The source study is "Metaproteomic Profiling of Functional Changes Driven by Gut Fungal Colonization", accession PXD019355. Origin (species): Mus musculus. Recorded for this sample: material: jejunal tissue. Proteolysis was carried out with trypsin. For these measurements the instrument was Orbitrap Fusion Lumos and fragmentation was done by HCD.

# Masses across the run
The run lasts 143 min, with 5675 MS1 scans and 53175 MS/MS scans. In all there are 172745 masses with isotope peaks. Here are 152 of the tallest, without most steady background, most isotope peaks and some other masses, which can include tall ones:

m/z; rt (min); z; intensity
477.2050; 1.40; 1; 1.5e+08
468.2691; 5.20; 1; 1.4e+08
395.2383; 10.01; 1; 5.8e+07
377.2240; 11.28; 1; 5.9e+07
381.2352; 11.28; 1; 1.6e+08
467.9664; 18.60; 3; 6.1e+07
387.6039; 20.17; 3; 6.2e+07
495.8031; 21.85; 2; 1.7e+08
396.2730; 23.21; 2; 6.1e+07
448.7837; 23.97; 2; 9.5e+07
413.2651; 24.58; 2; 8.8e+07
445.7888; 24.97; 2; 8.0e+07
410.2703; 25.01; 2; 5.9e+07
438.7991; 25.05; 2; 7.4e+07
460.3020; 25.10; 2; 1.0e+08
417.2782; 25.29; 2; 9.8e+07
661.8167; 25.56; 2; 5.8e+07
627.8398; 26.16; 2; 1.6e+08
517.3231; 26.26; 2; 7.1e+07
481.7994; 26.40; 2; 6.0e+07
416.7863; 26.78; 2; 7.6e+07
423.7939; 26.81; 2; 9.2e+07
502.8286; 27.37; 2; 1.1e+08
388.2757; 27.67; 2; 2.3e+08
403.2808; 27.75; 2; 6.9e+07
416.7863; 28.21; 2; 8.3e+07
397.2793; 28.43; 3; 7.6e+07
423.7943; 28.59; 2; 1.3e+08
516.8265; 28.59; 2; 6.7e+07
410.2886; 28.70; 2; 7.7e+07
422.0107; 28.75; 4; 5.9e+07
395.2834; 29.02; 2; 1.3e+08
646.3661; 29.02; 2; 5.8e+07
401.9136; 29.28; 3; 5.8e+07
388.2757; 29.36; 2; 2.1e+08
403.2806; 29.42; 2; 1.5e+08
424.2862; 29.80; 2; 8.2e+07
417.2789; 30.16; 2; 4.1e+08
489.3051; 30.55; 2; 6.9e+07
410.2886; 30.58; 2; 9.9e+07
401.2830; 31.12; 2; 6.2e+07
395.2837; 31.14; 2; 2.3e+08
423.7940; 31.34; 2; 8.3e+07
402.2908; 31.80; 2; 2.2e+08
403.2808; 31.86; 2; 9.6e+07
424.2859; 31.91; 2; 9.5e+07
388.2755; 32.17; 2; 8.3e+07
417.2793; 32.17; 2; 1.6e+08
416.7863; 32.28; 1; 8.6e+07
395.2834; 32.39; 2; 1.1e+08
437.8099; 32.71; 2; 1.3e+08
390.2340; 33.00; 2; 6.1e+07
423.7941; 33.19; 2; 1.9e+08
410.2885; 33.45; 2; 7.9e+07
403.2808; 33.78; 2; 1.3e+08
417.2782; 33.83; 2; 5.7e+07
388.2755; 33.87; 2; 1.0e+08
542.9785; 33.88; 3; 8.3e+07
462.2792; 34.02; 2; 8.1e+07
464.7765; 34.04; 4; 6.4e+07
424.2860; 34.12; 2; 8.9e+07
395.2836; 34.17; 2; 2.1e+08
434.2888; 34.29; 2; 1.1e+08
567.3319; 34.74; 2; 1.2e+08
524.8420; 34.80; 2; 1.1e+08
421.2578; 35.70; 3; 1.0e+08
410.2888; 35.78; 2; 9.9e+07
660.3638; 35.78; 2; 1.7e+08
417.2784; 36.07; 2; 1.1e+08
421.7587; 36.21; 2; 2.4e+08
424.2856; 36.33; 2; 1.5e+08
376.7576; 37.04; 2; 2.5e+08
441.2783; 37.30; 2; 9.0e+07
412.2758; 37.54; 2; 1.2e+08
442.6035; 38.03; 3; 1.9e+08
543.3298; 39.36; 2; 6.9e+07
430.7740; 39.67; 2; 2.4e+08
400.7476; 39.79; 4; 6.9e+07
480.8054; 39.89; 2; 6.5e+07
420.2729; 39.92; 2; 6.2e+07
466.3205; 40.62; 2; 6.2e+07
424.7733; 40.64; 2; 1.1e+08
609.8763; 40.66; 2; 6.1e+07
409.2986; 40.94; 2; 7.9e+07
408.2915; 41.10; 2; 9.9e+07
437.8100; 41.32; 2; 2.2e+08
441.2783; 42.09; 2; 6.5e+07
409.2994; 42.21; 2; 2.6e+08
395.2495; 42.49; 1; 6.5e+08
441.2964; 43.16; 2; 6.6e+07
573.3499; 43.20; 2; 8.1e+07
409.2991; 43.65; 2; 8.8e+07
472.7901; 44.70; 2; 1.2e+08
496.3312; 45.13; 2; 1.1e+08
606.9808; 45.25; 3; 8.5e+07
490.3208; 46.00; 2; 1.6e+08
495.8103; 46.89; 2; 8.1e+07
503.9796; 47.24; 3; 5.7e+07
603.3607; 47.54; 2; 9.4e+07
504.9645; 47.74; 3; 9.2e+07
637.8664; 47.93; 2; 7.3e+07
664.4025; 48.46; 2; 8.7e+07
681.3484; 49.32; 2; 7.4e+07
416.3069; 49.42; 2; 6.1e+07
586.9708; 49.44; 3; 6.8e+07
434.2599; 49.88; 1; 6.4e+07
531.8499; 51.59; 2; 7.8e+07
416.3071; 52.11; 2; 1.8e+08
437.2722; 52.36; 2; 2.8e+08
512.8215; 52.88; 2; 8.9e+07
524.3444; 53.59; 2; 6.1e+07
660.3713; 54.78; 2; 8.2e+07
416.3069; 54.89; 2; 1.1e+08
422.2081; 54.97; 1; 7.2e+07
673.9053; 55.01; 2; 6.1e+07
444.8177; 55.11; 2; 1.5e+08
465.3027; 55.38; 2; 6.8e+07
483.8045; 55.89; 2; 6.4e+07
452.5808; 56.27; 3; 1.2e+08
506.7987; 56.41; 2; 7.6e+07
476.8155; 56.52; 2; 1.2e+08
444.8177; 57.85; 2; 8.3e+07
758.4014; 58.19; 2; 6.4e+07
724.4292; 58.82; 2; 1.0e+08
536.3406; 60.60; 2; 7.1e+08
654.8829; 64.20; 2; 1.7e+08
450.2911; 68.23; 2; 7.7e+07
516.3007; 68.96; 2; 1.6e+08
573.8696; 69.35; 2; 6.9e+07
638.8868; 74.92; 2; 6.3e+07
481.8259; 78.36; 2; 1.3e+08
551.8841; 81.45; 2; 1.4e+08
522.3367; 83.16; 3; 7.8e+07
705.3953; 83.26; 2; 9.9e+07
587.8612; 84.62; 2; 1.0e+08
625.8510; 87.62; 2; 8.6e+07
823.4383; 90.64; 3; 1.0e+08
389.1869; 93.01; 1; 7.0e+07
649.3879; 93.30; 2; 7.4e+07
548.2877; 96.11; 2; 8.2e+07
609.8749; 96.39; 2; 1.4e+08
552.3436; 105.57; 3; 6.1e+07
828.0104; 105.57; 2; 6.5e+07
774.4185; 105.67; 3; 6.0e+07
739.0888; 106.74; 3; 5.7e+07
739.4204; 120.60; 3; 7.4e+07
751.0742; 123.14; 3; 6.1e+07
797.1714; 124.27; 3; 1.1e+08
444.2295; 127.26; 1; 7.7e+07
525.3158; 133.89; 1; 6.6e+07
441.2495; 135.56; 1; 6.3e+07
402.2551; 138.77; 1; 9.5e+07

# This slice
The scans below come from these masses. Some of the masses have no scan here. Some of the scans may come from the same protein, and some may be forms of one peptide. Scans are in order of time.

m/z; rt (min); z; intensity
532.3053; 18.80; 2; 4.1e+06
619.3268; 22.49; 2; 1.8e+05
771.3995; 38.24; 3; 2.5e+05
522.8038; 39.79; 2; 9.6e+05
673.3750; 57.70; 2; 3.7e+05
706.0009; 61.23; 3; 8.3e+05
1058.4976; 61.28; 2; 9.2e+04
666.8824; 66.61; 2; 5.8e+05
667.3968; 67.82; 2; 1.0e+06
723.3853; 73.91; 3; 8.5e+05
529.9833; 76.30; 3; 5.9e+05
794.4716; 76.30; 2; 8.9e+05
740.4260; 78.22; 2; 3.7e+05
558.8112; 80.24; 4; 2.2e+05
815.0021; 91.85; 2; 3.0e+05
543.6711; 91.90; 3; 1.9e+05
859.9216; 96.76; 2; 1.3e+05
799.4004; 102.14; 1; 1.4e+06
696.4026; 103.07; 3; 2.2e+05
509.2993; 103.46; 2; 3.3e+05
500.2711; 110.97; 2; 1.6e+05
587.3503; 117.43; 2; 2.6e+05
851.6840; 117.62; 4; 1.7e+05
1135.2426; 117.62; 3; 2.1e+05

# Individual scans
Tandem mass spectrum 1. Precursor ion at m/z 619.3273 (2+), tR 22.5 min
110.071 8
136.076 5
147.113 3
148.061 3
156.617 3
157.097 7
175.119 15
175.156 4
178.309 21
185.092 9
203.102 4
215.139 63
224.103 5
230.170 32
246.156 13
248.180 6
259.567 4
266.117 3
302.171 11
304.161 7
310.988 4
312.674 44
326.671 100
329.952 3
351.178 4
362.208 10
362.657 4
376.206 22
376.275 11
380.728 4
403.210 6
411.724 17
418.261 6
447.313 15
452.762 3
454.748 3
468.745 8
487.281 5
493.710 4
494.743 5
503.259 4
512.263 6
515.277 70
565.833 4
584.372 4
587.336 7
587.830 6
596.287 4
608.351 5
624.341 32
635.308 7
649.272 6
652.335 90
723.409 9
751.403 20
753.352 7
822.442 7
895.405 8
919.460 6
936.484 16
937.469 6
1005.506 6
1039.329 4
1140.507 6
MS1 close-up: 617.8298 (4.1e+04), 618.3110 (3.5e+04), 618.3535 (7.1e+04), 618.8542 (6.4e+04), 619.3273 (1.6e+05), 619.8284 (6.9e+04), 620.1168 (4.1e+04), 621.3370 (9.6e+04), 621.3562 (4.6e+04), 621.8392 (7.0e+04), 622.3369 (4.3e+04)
Fragment matches: 215.139 = y(2)+ +PV, 302.171 = y(3)+ +S, 515.277 = b(3)+ +(tmt)-NGN, 652.335 = b(4)+ +H, 751.403 = b(5)+ +V, 376.206 = b(5)++, 822.442 = b(6)+ +A, 411.724 = b(6)++, 936.484 = b(7)+ +N, 468.745 = b(7)++, 512.263 = b(8)++ +S, 635.308 = b(4)-NH3+, 403.210 = b(6)-NH3++, 919.460 = b(7)-NH3+, 1005.506 = b(8)-H2O+, 503.259 = b(8)-H2O++, 487.281 = a(3)+, 624.341 = a(4)+, 723.409 = a(5)+, 157.097 = internal SP-CO, 185.092 = internal SP, 351.178 = internal NHV, 110.071 = imm(H), 230.170 = tag ion
Sequences that fit:
* (tmt)-NGNHVANSPV (0.99)
From: Filamin-B (Flnb, Q80X90)

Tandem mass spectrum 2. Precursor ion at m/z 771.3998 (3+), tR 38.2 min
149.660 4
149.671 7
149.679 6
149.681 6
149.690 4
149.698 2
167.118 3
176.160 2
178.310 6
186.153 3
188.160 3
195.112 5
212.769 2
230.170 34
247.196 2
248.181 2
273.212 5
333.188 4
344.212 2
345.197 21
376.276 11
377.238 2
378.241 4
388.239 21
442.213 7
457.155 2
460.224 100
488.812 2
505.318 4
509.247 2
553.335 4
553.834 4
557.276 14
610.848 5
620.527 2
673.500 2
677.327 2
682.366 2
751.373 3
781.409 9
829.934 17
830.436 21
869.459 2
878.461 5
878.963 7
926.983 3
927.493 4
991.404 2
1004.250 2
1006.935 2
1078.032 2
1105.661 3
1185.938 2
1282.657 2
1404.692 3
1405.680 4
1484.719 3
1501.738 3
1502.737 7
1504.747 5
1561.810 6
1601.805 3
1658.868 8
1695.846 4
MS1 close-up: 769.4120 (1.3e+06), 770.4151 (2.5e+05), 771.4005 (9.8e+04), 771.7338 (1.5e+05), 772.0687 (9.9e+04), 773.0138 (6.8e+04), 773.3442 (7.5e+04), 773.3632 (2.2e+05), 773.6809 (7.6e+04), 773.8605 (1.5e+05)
Fragment matches: 376.276 = y(1)+ +K(tmt), 505.318 = y(2)+ +E, 488.812 = y(4)++ +NK(tmt), 1105.661 = y(5)+ +E, 553.335 = y(5)++, 610.848 = y(6)++ +D, 1561.810 = y(9)+ +PED, 781.409 = y(9)++, 1658.868 = y(10)+ +P, 829.934 = y(10)++, 878.461 = y(11)++ +P, 926.983 = y(12)++ +P, 345.197 = b(1)+ +(tmt)-D, 460.224 = b(2)+ +D, 557.276 = b(3)+ +P, 869.459 = y(11)-H2O++, 442.213 = b(2)-H2O+, 167.118 = internal PP-CO, 195.112 = internal PP, 457.155 = internal PEDD, 230.170 = tag ion, 553.834 = y(5)++ isotope, 830.436 = y(10)++ isotope, 878.963 = y(11)++ isotope, 927.493 = y(12)++ isotope
Sequences that fit:
* (tmt)-DDPPPPEDDENK(tmt)EK(tmt) (0.99)
From: S-phase kinase-associated protein 1 (Skp1, Q9WTX5)

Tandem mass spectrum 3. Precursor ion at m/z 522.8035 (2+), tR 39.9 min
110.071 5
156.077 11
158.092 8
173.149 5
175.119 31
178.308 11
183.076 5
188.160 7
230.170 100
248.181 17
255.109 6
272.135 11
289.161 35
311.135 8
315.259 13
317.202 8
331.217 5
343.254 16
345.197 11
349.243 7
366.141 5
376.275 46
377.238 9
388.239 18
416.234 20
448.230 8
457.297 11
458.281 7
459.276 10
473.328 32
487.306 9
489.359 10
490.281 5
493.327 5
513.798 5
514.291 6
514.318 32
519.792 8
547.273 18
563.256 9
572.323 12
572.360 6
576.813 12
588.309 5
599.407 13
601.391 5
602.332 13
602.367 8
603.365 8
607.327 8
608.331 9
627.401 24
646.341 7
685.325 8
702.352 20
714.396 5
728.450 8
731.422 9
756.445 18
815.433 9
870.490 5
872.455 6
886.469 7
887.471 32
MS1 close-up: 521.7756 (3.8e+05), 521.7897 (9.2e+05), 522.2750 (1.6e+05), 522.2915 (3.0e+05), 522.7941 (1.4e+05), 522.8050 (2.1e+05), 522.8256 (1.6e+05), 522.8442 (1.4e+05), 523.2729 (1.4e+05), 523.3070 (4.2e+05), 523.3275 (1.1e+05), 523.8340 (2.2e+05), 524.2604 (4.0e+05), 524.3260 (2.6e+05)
Fragment matches: 175.119 = y(1)+ +R, 289.161 = y(2)+ +N, 588.309 = y(5)+ +GLE, 702.352 = y(6)+ +N, 343.254 = b(1)+ +(tmt)-I, 457.297 = b(2)+ +N, 514.318 = b(3)+ +G, 627.401 = b(4)+ +L, 756.445 = b(5)+ +E, 870.490 = b(6)+ +N, 158.092 = y(1)-NH3+, 272.135 = y(2)-NH3+, 685.325 = y(6)-NH3+, 315.259 = a(1)+, 599.407 = a(4)+, 728.450 = a(5)+, 513.798 = precursor-H2O++, 514.291 = precursor-NH3++, 230.170 = tag ion
Sequences that fit:
* (tmt)-INGLENR (0.95)
From: Filamin-B (Flnb, Q80X90)

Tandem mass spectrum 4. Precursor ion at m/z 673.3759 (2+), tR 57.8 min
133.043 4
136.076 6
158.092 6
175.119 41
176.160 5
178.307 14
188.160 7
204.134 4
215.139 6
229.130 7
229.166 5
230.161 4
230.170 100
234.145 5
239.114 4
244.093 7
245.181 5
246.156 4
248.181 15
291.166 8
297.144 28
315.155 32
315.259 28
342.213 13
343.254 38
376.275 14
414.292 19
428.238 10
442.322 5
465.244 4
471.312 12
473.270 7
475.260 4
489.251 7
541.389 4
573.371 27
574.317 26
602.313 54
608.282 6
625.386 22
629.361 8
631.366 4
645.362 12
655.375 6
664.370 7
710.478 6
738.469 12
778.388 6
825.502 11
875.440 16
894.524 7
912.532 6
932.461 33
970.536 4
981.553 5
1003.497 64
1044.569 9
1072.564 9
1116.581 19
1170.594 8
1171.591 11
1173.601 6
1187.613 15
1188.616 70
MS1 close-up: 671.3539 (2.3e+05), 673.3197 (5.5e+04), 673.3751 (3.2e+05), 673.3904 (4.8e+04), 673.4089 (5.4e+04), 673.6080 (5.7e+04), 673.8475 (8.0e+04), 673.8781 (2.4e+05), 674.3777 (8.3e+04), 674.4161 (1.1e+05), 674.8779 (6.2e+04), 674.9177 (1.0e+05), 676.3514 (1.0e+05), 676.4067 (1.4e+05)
Fragment matches: 175.119 = y(1)+ +R, 608.282 = y(5)+, 778.388 = y(7)+ +GL, 875.440 = y(8)+ +P, 932.461 = y(9)+ +G, 1003.497 = y(10)+ +A, 343.254 = b(1)+ +(tmt)-I, 414.292 = b(2)+ +A, 471.312 = b(3)+ +G, 625.386 = b(5)+ +PG, 738.469 = b(6)+ +L, 825.502 = b(7)+ +S, 912.532 = b(8)+ +S, 1072.564 = b(9)+ +C(cam), 158.092 = y(1)-NH3+, 894.524 = b(8)-H2O+, 315.259 = a(1)+, 710.478 = a(6)+, 1044.569 = a(9)+, 664.370 = precursor-H2O++, 133.043 = imm(C(cam)), 230.170 = tag ion
Sequences that fit:
* (tmt)-IAGPGLSSC(cam)VR (0.99)
From: Filamin-B (Flnb, Q80X90)

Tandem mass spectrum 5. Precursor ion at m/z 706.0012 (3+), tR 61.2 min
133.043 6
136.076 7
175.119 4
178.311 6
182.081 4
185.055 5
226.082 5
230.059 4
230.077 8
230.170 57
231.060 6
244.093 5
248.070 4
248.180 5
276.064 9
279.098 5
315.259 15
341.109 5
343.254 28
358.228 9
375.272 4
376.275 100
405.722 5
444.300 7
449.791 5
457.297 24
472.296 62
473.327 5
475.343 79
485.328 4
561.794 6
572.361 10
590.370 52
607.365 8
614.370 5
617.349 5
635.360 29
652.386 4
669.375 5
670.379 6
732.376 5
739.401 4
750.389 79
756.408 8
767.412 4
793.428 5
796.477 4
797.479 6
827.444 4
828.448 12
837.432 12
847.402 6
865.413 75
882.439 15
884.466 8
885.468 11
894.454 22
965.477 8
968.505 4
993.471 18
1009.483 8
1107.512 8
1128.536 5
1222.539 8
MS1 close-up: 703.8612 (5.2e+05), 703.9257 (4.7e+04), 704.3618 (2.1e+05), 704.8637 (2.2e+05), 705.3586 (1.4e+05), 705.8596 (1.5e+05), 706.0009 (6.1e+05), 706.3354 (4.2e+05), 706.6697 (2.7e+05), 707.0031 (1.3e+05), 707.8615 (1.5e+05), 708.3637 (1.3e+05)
Fragment matches: 376.275 = y(1)+ +K(tmt), 475.343 = y(2)+ +V, 590.370 = y(3)+ +D, 837.432 = y(5)+ +SC(cam), 894.454 = y(6)+ +G, 1009.483 = y(7)+ +D, 343.254 = b(1)+ +(tmt)-I, 472.296 = b(2)+ +E, 635.360 = b(3)+ +Y, 750.389 = b(4)+ +D, 865.413 = b(5)+ +D, 993.471 = b(6)+ +Q, 1107.512 = b(7)+ +N, 1222.539 = b(8)+ +D, 572.361 = y(3)-H2O+, 617.349 = b(3)-H2O+, 732.376 = b(4)-H2O+, 847.402 = b(5)-H2O+, 315.259 = a(1)+, 444.300 = a(2)+, 607.365 = a(3)+, 965.477 = a(6)+, 230.059 = internal SC(cam)-H2O, 230.077 = internal ND, 231.060 = internal DD, 244.093 = internal DQ, 248.070 = internal SC(cam), 276.064 = internal C(cam)D, 279.098 = internal YD, 133.043 = imm(C(cam)), 136.076 = imm(Y), 230.170 = tag ion
Sequences that fit:
* (tmt)-IEYDDQNDGSC(cam)DVK(tmt) (0.99)
From: Filamin-B (Flnb, Q80X90)

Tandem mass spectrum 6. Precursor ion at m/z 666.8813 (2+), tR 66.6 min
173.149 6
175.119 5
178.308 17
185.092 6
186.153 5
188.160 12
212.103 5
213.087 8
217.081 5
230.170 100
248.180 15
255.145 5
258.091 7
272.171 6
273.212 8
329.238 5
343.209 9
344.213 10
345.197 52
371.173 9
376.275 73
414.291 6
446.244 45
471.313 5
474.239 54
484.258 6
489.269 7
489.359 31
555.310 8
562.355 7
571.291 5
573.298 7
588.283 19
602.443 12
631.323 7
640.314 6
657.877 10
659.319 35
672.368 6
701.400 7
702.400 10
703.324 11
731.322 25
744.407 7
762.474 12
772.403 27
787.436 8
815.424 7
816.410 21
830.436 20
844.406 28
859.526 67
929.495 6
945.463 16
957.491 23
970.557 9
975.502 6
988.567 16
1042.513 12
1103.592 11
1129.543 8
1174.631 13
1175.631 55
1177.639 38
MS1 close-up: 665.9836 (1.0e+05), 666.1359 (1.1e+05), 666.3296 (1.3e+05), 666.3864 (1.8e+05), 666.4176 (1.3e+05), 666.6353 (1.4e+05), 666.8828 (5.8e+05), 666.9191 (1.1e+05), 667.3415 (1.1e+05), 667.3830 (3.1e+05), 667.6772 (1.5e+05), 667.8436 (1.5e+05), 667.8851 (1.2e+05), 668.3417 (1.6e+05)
Fragment matches: 376.275 = y(1)+ +K(tmt), 489.359 = y(2)+ +L, 602.443 = y(3)+ +L, 762.474 = y(4)+ +C(cam), 859.526 = y(5)+ +P, 988.567 = y(6)+ +E, 345.197 = b(1)+ +(tmt)-D, 474.239 = b(2)+ +E, 571.291 = b(3)+ +P, 731.322 = b(4)+ +C(cam), 844.406 = b(5)+ +L, 957.491 = b(6)+ +L, 970.557 = y(6)-H2O+, 446.244 = a(2)+, 703.324 = a(4)+, 816.410 = a(5)+, 929.495 = a(6)+, 657.877 = precursor-H2O++, 258.091 = internal PC(cam), 371.173 = internal PC(cam)L, 484.258 = internal PC(cam)LL, 230.170 = tag ion
Sequences that fit:
* (tmt)-DEPC(cam)LLK(tmt) (0.99)
From: Filamin-B (Flnb, Q80X90)

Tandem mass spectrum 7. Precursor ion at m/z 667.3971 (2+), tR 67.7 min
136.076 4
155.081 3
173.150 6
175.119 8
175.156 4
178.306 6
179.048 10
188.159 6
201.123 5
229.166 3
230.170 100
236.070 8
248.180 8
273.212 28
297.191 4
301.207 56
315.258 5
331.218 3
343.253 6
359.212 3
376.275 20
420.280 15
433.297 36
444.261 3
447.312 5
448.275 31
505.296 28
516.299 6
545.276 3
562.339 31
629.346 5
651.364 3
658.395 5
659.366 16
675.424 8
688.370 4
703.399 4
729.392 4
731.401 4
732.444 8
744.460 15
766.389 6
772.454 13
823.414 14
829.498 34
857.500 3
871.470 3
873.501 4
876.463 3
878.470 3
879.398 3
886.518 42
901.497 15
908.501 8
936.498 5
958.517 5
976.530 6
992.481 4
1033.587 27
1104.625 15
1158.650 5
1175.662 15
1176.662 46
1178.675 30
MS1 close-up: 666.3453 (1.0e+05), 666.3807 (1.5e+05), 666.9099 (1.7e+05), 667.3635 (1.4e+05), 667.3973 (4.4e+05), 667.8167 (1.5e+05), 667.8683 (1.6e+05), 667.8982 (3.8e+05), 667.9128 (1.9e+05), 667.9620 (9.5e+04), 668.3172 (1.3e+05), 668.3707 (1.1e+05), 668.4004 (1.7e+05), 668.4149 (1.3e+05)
Fragment matches: 376.275 = y(1)+ +K(tmt), 433.297 = y(2)+ +G, 562.339 = y(3)+ +E, 675.424 = y(4)+ +I, 732.444 = y(5)+ +G, 829.498 = y(6)+ +P, 886.518 = y(7)+ +G, 1033.587 = y(8)+ +F, 301.207 = b(1)+ +(tmt)-A, 448.275 = b(2)+ +F, 505.296 = b(3)+ +G, 659.366 = b(5)+ +PG, 772.454 = b(6)+ +I, 901.497 = b(7)+ +E, 958.517 = b(8)+ +G, 273.212 = a(1)+, 420.280 = a(2)+, 744.460 = a(6)+, 873.501 = a(7)+, 658.395 = precursor-H2O++, 155.081 = internal GP, 230.170 = tag ion
Sequences that fit:
* (tmt)-AFGPGIEGK(tmt) (0.99)
From: Filamin-B (Flnb, Q80X90)

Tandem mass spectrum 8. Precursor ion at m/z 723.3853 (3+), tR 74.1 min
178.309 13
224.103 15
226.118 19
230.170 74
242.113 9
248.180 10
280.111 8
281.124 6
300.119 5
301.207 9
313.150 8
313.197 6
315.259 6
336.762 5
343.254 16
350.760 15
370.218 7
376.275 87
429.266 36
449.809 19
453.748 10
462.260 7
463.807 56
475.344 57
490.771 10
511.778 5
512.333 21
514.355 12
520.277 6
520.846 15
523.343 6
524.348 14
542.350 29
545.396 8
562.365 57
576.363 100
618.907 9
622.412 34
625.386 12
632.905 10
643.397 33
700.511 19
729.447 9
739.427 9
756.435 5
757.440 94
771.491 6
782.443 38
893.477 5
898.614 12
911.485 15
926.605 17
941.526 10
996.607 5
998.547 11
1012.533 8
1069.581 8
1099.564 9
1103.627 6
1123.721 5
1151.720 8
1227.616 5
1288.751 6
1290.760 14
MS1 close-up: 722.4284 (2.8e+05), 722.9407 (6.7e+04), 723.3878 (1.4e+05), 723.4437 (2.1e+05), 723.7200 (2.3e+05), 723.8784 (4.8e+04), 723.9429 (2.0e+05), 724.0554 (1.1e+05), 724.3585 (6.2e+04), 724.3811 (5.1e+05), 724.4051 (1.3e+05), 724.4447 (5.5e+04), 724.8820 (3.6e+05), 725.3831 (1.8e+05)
Fragment matches: 376.275 = y(1)+ +K(tmt), 475.344 = y(2)+ +V, 622.412 = y(3)+ +F, 782.443 = y(4)+ +C(cam), 911.485 = y(5)+ +E, 1012.533 = y(6)+ +T, 1099.564 = y(7)+ +S, 1227.616 = y(9)+ +GA, 301.207 = b(1)+ +(tmt)-A, 429.266 = b(2)+ +Q, 542.350 = b(3)+ +I, 643.397 = b(4)+ +T, 757.440 = b(5)+ +N, 941.526 = b(7)+ +PS, 998.547 = b(8)+ +G, 1069.581 = b(9)+ +A, 893.477 = y(5)-H2O+, 625.386 = b(4)-H2O+, 739.427 = b(5)-H2O+, 514.355 = a(3)+, 729.447 = a(5)+, 224.103 = internal PSG-H2O, 242.113 = internal PSG, 313.150 = internal TNP, 230.170 = tag ion
Sequences that fit:
* (tmt)-AQITNPSGASTEC(cam)FVK(tmt) (0.99)
From: Filamin-B (Flnb, Q80X90)

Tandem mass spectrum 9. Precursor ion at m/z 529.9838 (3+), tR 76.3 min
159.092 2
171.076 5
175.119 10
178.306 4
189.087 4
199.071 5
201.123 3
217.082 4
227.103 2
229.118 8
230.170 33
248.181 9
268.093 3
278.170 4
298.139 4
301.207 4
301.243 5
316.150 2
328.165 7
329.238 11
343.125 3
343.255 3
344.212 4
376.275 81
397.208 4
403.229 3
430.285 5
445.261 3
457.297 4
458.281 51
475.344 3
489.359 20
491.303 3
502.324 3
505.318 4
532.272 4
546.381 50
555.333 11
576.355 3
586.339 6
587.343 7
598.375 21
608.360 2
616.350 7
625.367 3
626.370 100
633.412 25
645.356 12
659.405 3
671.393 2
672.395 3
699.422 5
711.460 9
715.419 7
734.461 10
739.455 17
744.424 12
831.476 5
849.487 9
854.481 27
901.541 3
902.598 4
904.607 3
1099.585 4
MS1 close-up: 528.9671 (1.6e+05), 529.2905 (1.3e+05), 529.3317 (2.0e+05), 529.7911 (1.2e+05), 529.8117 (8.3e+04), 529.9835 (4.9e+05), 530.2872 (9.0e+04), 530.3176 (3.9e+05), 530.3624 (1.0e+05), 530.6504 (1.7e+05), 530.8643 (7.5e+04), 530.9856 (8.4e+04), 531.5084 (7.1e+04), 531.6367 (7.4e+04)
Fragment matches: 376.275 = y(1)+ +K(tmt), 489.359 = y(2)+ +I, 546.381 = y(3)+ +G, 633.412 = y(4)+ +S, 734.461 = y(5)+ +T, 849.487 = y(6)+ +D, 329.238 = b(1)+ +(tmt)-V, 458.281 = b(2)+ +E, 555.333 = b(3)+ +P, 626.370 = b(4)+ +A, 739.455 = b(5)+ +I, 854.481 = b(6)+ +D, 1099.585 = b(9)+ +TSG, 831.476 = y(6)-H2O+, 608.360 = b(4)-H2O+, 301.243 = a(1)+, 430.285 = a(2)+, 598.375 = a(4)+, 711.460 = a(5)+, 171.076 = internal TS-H2O, 189.087 = internal TS, 199.071 = internal DT-H2O, 201.123 = internal ID-CO, 217.082 = internal DT, 227.103 = internal EP, 229.118 = internal ID, 298.139 = internal EPA, 397.208 = internal PAID, 230.170 = tag ion
Sequences that fit:
* (tmt)-VEPAIDTSGIK(tmt) (0.99)
From: Filamin-B (Flnb, Q80X90)

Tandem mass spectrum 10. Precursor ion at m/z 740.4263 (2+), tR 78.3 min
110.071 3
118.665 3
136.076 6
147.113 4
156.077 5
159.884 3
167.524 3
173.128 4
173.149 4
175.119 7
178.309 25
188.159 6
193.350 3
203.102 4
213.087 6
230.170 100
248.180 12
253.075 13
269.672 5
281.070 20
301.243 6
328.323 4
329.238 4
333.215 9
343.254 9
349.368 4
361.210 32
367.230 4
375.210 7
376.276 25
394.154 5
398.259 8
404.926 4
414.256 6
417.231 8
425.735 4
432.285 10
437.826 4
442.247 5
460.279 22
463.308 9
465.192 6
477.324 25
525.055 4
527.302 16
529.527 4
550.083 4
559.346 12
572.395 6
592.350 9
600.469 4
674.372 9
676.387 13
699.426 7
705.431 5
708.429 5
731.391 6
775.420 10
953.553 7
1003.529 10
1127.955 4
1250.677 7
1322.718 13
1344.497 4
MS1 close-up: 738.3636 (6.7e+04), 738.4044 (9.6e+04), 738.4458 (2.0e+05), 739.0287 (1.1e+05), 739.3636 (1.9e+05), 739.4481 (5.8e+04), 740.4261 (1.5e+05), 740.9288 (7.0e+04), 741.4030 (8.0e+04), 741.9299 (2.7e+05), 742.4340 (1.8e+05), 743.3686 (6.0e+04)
Fragment matches: 376.276 = y(1)+ +K(tmt), 477.324 = y(2)+ +T, 592.350 = y(3)+ +D, 705.431 = y(4)+ +I, 953.553 = y(6)+ +FT, 398.259 = b(2)+ +(tmt)-PA, 527.302 = b(3)+ +E, 674.372 = b(4)+ +F, 775.420 = b(5)+ +T, 1003.529 = b(7)+ +ID, 230.170 = tag ion
Sequences that fit:
* (tmt)-PAEFTIDTK(tmt) (0.99)
From: Filamin-B (Flnb, Q80X90)

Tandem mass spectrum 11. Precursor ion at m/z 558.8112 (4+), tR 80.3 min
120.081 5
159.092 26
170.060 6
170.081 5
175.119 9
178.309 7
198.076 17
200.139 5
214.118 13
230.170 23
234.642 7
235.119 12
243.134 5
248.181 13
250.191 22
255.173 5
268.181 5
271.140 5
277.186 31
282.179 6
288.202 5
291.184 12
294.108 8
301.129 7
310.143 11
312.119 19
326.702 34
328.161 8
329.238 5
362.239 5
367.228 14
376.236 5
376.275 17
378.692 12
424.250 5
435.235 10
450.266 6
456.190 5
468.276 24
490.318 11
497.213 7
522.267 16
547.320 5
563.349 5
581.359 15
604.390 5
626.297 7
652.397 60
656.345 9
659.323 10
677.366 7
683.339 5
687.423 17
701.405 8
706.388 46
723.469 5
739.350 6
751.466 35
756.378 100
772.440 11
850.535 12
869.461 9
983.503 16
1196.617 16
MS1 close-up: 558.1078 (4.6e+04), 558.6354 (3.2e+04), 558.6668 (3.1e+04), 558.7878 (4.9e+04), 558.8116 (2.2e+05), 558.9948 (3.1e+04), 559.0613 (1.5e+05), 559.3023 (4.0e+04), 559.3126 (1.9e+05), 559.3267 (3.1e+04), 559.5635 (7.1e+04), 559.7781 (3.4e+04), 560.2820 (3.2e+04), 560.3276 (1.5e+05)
Fragment matches: 175.119 = y(1)+ +R, 435.235 = y(3)+ +PY, 522.267 = y(4)+ +S, 659.323 = y(5)+ +H, 756.378 = y(6)+ +P, 378.692 = y(6)++, 869.461 = y(7)+ +I, 983.503 = y(8)+ +N, 1196.617 = y(11)+ +GGV, 367.228 = b(1)+ +(tmt)-H, 468.276 = b(2)+ +T, 234.642 = b(2)++, 581.359 = b(3)+ +I, 291.184 = b(3)++, 652.397 = b(4)+ +A, 326.702 = b(4)++, 751.466 = b(5)+ +V, 376.236 = b(5)++, 850.535 = b(6)+ +V, 547.320 = b(8)++ +WG, 739.350 = y(6)-NH3+, 683.339 = y(12)-NH3++, 450.266 = b(2)-H2O+, 563.349 = b(3)-H2O+, 282.179 = b(3)-H2O++, 723.469 = a(5)+, 214.118 = internal VN, 235.119 = internal PH, 271.140 = internal GVN, 301.129 = internal WGG, 328.161 = internal GGVN, 159.092 = imm(W), 230.170 = tag ion
Sequences that fit:
* (tmt)-HTIAVVWGGVNIPHSPYR (0.99)
From: Filamin-B (Flnb, Q80X90)

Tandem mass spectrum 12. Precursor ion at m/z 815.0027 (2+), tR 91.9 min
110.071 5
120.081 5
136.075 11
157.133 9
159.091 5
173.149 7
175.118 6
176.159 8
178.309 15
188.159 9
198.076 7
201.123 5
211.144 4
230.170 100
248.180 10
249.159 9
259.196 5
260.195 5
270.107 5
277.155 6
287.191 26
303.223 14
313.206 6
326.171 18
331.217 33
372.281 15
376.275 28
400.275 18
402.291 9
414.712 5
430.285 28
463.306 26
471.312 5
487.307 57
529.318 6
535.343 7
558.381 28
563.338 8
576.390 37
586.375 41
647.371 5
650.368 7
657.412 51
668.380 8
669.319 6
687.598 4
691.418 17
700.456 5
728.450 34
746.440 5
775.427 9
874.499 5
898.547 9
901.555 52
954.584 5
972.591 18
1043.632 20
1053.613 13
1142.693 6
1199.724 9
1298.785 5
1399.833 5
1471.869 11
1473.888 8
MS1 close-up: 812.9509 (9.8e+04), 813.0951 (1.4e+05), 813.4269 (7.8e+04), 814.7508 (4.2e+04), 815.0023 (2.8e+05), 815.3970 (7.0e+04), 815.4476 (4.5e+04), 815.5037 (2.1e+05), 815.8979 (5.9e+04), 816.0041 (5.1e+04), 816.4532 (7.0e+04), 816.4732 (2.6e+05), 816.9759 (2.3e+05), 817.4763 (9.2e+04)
Fragment matches: 376.275 = y(1)+ +K(tmt), 463.306 = y(2)+ +S, 576.390 = y(3)+ +L, 691.418 = y(4)+ +D, 901.555 = y(6)+ +PL, 972.591 = y(7)+ +A, 1043.632 = y(8)+ +A, 1142.693 = y(9)+ +V, 1199.724 = y(10)+ +G, 1298.785 = y(11)+ +V, 331.217 = b(1)+ +(tmt)-T, 430.285 = b(2)+ +V, 487.307 = b(3)+ +G, 586.375 = b(4)+ +V, 657.412 = b(5)+ +A, 728.450 = b(6)+ +A, 1053.613 = b(9)+ +PLD, 558.381 = y(3)-H2O+, 954.584 = y(7)-H2O+, 563.338 = y(9)-NH3++, 303.223 = a(1)+, 402.291 = a(2)+, 700.456 = a(6)+, 201.123 = internal LS, 211.144 = internal PL, 326.171 = internal PLD, 230.170 = tag ion
Sequences that fit:
* (tmt)-TVGVAAPLDLSK(tmt) (0.99)
From: Filamin-B (Flnb, Q80X90)

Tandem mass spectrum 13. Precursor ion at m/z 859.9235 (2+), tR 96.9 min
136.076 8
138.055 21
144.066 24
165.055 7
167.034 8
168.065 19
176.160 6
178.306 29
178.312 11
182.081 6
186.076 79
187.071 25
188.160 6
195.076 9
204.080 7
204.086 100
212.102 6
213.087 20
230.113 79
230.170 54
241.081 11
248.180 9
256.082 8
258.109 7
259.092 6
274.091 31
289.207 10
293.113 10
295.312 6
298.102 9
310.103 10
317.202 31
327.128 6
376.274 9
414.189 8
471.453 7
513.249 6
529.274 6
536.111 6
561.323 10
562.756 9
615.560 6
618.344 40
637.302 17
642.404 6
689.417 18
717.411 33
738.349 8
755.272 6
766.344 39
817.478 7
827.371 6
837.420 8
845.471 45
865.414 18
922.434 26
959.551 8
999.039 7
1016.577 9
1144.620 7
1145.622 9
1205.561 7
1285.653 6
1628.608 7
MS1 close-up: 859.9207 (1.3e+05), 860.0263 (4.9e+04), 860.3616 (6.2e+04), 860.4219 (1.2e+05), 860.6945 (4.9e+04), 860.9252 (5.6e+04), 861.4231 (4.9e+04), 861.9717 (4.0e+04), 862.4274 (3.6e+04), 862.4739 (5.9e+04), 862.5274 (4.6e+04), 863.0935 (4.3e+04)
Fragment matches: 230.113 = y(2)+ +PN, 317.202 = b(1)+ +(tmt)-S, 561.323 = b(3)+ +PF, 618.344 = b(4)+ +G, 717.411 = b(5)+ +V, 845.471 = b(6)+ +Q, 1144.620 = b(9)+ +IGE, 212.102 = y(2)-H2O+, 213.087 = y(2)-NH3+, 327.128 = y(3)-NH3+, 289.207 = a(1)+, 689.417 = a(5)+, 817.478 = a(6)+, 258.109 = internal GEA, 529.274 = internal PFGVQ, 230.170 = tag ion, 1145.622 = b(9)+ isotope
Sequences that fit:
* (tmt)-SPFGVQIGEAC(cam)NPN (0.99)
From: Filamin-B (Flnb, Q80X90)

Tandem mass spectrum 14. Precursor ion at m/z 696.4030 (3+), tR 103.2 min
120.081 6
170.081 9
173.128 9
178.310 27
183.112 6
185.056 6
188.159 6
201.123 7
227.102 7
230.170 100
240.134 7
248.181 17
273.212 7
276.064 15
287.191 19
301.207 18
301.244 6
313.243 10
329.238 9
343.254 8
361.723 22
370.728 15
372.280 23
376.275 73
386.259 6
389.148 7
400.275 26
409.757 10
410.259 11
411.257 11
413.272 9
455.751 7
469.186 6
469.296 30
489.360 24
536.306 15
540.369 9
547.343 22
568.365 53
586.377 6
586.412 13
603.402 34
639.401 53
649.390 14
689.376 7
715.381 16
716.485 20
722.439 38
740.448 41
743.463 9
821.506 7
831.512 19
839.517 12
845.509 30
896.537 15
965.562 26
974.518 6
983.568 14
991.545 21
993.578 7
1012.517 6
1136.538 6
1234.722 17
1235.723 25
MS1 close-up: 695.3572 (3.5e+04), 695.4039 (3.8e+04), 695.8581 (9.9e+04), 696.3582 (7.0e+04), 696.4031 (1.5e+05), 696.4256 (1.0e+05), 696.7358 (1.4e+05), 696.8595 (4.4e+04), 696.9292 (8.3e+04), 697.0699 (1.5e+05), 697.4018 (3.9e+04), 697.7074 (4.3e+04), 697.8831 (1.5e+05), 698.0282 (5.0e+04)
Fragment matches: 376.275 = y(1)+ +K(tmt), 489.360 = y(2)+ +L, 603.402 = y(3)+ +N, 716.485 = y(4)+ +L, 831.512 = y(5)+ +D, 991.545 = y(6)+ +C(cam), 301.207 = b(1)+ +(tmt)-A, 469.296 = b(3)+ +PA, 568.365 = b(4)+ +V, 639.401 = b(5)+ +A, 740.448 = b(6)+ +T, 839.517 = b(7)+ +V, 896.537 = b(8)+ +G, 983.568 = b(9)+ +S, 586.377 = y(3)-NH3+, 974.518 = y(6)-NH3+, 722.439 = b(6)-H2O+, 821.506 = b(7)-H2O+, 965.562 = b(9)-H2O+, 273.212 = a(1)+, 540.369 = a(4)+, 173.128 = internal TV-CO, 183.112 = internal TV-H2O, 201.123 = internal TV, 276.064 = internal C(cam)D, 389.148 = internal IC(cam)D, 230.170 = tag ion
Sequences that fit:
* (tmt)-APAVATVGSIC(cam)DLNLK(tmt) (0.99)
From: Filamin-B (Flnb, Q80X90)
Looks chimeric with: (tmt)-GIFPVLC(cam)K(tmt) [z=2] - 400.275 = b(2)+, 536.306 = y(2)+, 547.343 = b(3)+, 649.390 = y(3)+, 743.463 = b(5)+, 845.509 = y(5)+

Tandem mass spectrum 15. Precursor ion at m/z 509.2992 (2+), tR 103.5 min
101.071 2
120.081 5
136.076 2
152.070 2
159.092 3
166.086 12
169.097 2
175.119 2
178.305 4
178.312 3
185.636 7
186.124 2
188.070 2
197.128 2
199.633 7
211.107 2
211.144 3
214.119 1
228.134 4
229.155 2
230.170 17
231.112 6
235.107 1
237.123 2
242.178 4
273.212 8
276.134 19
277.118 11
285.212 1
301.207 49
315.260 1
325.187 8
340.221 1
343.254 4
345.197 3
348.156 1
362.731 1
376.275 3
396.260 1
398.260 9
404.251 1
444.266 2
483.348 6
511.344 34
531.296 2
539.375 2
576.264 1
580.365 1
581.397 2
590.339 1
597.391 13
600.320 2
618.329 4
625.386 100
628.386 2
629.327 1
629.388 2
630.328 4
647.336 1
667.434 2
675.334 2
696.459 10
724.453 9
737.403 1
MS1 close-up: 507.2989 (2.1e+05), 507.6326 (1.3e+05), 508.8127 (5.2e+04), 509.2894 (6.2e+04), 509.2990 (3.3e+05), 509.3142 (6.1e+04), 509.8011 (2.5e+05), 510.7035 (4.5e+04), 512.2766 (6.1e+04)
Fragment matches: 166.086 = y(1)+ +F, 301.207 = b(1)+ +(tmt)-A, 398.260 = b(2)+ +P, 511.344 = b(3)+ +L, 625.386 = b(4)+ +N, 724.453 = b(5)+ +V, 276.134 = y(2)-H2O+, 277.118 = y(2)-NH3+, 273.212 = a(1)+, 483.348 = a(3)+, 597.391 = a(4)+, 696.459 = a(5)+, 186.124 = internal NV-CO, 211.144 = internal PL, 214.119 = internal NV, 228.134 = internal LN, 325.187 = internal PLN, 101.071 = imm(Q), 120.081 = imm(F), 230.170 = tag ion
Sequences that fit:
* (tmt)-APLNVQF (0.98)
From: Filamin-B (Flnb, Q80X90)

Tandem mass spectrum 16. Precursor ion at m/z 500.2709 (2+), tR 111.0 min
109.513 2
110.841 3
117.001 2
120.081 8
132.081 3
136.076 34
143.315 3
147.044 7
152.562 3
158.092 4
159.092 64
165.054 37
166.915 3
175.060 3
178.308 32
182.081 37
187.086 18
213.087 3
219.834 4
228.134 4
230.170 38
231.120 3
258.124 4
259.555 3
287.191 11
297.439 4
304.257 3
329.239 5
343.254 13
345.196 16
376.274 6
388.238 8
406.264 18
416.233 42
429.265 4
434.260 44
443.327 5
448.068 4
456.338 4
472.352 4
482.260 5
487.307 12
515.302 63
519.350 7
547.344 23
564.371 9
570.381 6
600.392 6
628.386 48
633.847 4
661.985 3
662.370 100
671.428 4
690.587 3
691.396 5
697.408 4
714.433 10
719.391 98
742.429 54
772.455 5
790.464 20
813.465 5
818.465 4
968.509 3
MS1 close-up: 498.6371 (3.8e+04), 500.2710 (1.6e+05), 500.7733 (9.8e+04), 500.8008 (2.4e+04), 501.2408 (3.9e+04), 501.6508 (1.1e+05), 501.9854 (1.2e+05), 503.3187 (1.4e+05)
Fragment matches: 182.081 = y(1)+ +Y, 287.191 = b(1)+ +(tmt)-G, 434.260 = b(2)+ +F, 547.344 = b(3)+ +L, 662.370 = b(4)+ +D, 719.391 = b(5)+ +G, 818.465 = b(6)+ +V, 406.264 = a(2)+, 519.350 = a(3)+, 691.396 = a(5)+, 790.464 = a(6)+, 120.081 = imm(F), 136.076 = imm(Y), 230.170 = tag ion
Sequences that fit:
* (tmt)-GFLDGVY (0.95)
From: Filamin-B (Flnb, Q80X90)

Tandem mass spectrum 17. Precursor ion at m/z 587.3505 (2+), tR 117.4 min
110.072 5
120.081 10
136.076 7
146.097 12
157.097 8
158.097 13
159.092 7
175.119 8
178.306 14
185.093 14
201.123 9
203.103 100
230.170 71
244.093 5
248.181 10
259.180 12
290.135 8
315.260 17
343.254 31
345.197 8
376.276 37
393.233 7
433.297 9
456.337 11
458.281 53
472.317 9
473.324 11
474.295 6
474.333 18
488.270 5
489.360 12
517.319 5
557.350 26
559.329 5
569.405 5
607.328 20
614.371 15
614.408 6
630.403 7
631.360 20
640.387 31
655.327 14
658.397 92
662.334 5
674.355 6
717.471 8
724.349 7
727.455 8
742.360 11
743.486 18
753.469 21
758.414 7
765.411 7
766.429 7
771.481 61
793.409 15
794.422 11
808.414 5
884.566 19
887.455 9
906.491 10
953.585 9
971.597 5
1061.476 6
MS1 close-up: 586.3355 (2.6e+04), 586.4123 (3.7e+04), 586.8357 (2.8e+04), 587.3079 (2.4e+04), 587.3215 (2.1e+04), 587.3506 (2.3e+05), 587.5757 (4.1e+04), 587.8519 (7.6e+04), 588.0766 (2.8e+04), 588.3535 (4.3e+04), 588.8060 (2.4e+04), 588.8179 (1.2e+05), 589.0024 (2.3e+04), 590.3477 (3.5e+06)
Fragment matches: 203.103 = y(2)+ +PS, 290.135 = y(3)+ +S, 343.254 = b(1)+ +(tmt)-L, 458.281 = b(2)+ +D, 557.350 = b(3)+ +V, 658.397 = b(4)+ +T, 771.481 = b(5)+ +I, 884.566 = b(6)+ +L, 971.597 = b(7)+ +S, 185.093 = y(2)-H2O+, 640.387 = b(4)-H2O+, 753.469 = b(5)-H2O+, 953.585 = b(7)-H2O+, 315.260 = a(1)+, 630.403 = a(4)+, 743.486 = a(5)+, 201.123 = internal VT, 230.170 = tag ion
Sequences that fit:
* (tmt)-LDVTILSPS (0.99)
From: Filamin-B (Flnb, Q80X90)

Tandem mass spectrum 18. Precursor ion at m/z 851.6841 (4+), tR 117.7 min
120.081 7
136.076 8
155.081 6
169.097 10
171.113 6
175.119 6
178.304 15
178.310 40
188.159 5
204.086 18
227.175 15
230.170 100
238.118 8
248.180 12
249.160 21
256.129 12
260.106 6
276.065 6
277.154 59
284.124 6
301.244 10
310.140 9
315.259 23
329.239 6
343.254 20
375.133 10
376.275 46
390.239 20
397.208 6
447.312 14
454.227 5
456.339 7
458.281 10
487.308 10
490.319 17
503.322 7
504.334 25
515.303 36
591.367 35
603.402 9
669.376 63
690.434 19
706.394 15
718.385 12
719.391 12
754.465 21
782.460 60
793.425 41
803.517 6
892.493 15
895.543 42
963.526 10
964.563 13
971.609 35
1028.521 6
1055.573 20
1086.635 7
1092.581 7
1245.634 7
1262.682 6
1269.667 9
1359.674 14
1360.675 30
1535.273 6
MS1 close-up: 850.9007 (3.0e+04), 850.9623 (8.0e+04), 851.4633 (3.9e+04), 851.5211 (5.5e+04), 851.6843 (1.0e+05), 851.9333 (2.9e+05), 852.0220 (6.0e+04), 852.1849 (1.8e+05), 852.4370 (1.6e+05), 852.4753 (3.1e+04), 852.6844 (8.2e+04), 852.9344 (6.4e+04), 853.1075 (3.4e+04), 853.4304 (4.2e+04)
Fragment matches: 376.275 = y(1)+ +K(tmt), 447.312 = y(2)+ +A, 504.334 = y(3)+ +G, 591.367 = y(4)+ +S, 706.394 = y(5)+ +D, 793.425 = y(6)+ +S, 892.493 = y(7)+ +V, 963.526 = y(8)+ +A, 1092.581 = y(9)+ +E, 1262.682 = y(11)+ +GL, 329.239 = b(1)+ +(tmt)-V, 515.303 = b(3)+ +GE, 669.376 = b(5)+ +PG, 782.460 = b(6)+ +I, 895.543 = b(7)+ +L, 1055.573 = b(8)+ +C(cam), 1269.667 = b(10)+ +VD, 301.244 = a(1)+, 487.308 = a(3)+, 754.465 = a(6)+, 155.081 = internal PG, 171.113 = internal GI, 227.175 = internal IL, 238.118 = internal PGT-H2O, 256.129 = internal PGT, 260.106 = internal C(cam)V, 276.065 = internal DC(cam), 284.124 = internal GEP, 375.133 = internal C(cam)VD, 397.208 = internal EPGI, 230.170 = tag ion
Sequences that fit:
* (tmt)-VGEPGILC(cam)VDC(cam)SEAGPGTLGLEAVSDSGAK(tmt) (0.99)
From: Filamin-B (Flnb, Q80X90)

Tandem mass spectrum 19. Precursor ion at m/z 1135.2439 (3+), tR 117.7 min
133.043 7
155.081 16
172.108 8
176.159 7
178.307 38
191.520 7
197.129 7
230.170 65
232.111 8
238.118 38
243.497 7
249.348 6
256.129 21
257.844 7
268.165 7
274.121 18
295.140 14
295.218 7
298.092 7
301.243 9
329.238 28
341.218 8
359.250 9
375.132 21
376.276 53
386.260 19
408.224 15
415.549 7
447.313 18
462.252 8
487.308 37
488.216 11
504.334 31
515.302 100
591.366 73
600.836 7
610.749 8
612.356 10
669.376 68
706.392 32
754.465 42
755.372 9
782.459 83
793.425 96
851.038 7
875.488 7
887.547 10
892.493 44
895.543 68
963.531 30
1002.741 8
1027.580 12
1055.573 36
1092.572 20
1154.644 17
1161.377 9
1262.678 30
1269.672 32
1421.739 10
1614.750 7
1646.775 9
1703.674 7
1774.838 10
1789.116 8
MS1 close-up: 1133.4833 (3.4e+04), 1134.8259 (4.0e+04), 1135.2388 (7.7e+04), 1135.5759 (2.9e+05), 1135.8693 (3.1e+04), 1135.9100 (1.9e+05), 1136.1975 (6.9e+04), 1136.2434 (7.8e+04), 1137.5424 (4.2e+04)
Same neutral mass as scan 18, in a different charge state and at about the same time. Recurring here: that scan's y(3)+, y(4)+, y(5)+, y(6)+, y(7)+, y(8)+, y(9)+ and y(11)+.
Fragment matches: 376.276 = y(1)+ +K(tmt), 447.313 = y(2)+ +A, 504.334 = y(3)+ +G, 591.366 = y(4)+ +S, 706.392 = y(5)+ +D, 793.425 = y(6)+ +S, 892.493 = y(7)+ +V, 963.531 = y(8)+ +A, 1092.572 = y(9)+ +E, 1262.678 = y(11)+ +GL, 329.238 = b(1)+ +(tmt)-V, 386.260 = b(2)+ +G, 515.302 = b(3)+ +E, 612.356 = b(4)+ +P, 669.376 = b(5)+ +G, 782.459 = b(6)+ +I, 895.543 = b(7)+ +L, 1055.573 = b(8)+ +C(cam), 1154.644 = b(9)+ +V, 1269.672 = b(10)+ +D, 359.250 = y(1)-NH3+, 301.243 = a(1)+, 487.308 = a(3)+, 754.465 = a(6)+, 1027.580 = a(8)+, 155.081 = internal PG, 238.118 = internal PGT-H2O, 256.129 = internal PGT, 268.165 = internal PGI, 274.121 = internal LC(cam), 375.132 = internal C(cam)VD, 488.216 = internal LC(cam)VD, 133.043 = imm(C(cam)), 230.170 = tag ion
Sequences that fit:
* (tmt)-VGEPGILC(cam)VDC(cam)SEAGPGTLGLEAVSDSGAK(tmt) (0.99)
From: Filamin-B (Flnb, Q80X90)

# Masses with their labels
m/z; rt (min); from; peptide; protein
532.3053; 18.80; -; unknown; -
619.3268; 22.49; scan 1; (tmt)-NGNHVANSPV; Flnb
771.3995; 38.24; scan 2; (tmt)-DDPPPPEDDENK(tmt)EK(tmt); Skp1
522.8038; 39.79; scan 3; (tmt)-INGLENR; Flnb
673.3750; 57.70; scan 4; (tmt)-IAGPGLSSC(cam)VR; Flnb
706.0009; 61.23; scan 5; (tmt)-IEYDDQNDGSC(cam)DVK(tmt); Flnb
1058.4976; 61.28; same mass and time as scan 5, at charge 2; (tmt)-IEYDDQNDGSC(cam)DVK(tmt); Flnb
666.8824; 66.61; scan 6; (tmt)-DEPC(cam)LLK(tmt); Flnb
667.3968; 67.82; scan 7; (tmt)-AFGPGIEGK(tmt); Flnb
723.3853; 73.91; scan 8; (tmt)-AQITNPSGASTEC(cam)FVK(tmt); Flnb
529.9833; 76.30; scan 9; (tmt)-VEPAIDTSGIK(tmt); Flnb
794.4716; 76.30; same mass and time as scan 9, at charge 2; (tmt)-VEPAIDTSGIK(tmt); Flnb
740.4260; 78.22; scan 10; (tmt)-PAEFTIDTK(tmt); Flnb
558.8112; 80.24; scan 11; (tmt)-HTIAVVWGGVNIPHSPYR; Flnb
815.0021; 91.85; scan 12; (tmt)-TVGVAAPLDLSK(tmt); Flnb
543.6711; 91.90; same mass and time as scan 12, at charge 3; (tmt)-TVGVAAPLDLSK(tmt); Flnb
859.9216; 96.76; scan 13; (tmt)-SPFGVQIGEAC(cam)NPN; Flnb
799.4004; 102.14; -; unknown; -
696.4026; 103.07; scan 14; (tmt)-APAVATVGSIC(cam)DLNLK(tmt); Flnb
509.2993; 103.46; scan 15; (tmt)-APLNVQF; Flnb
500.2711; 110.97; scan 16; (tmt)-GFLDGVY; Flnb
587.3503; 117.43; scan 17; (tmt)-LDVTILSPS; Flnb
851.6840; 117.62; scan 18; (tmt)-VGEPGILC(cam)VDC(cam)SEAGPGTLGLEAVSDSGAK(tmt); Flnb
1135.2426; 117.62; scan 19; (tmt)-VGEPGILC(cam)VDC(cam)SEAGPGTLGLEAVSDSGAK(tmt); Flnb

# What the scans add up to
- Scans 1, 3, 4, 5, 6, 7, 8, 9, 10, 11, 12, 13, 14, 15, 16, 17, 18 and 19: 17 peptides of Filamin-B (Flnb, Q80X90). These scans cover residues 440-453, 505-511, 594-607, 716-733, 878-884, 935-946, 949-955, 977-985, 1058-1066, 1148-1177, 1222-1241, 1268-1283, 1426-1436, 1949-1955, 1981-1990 and 2105-2120 of its 2602 residues.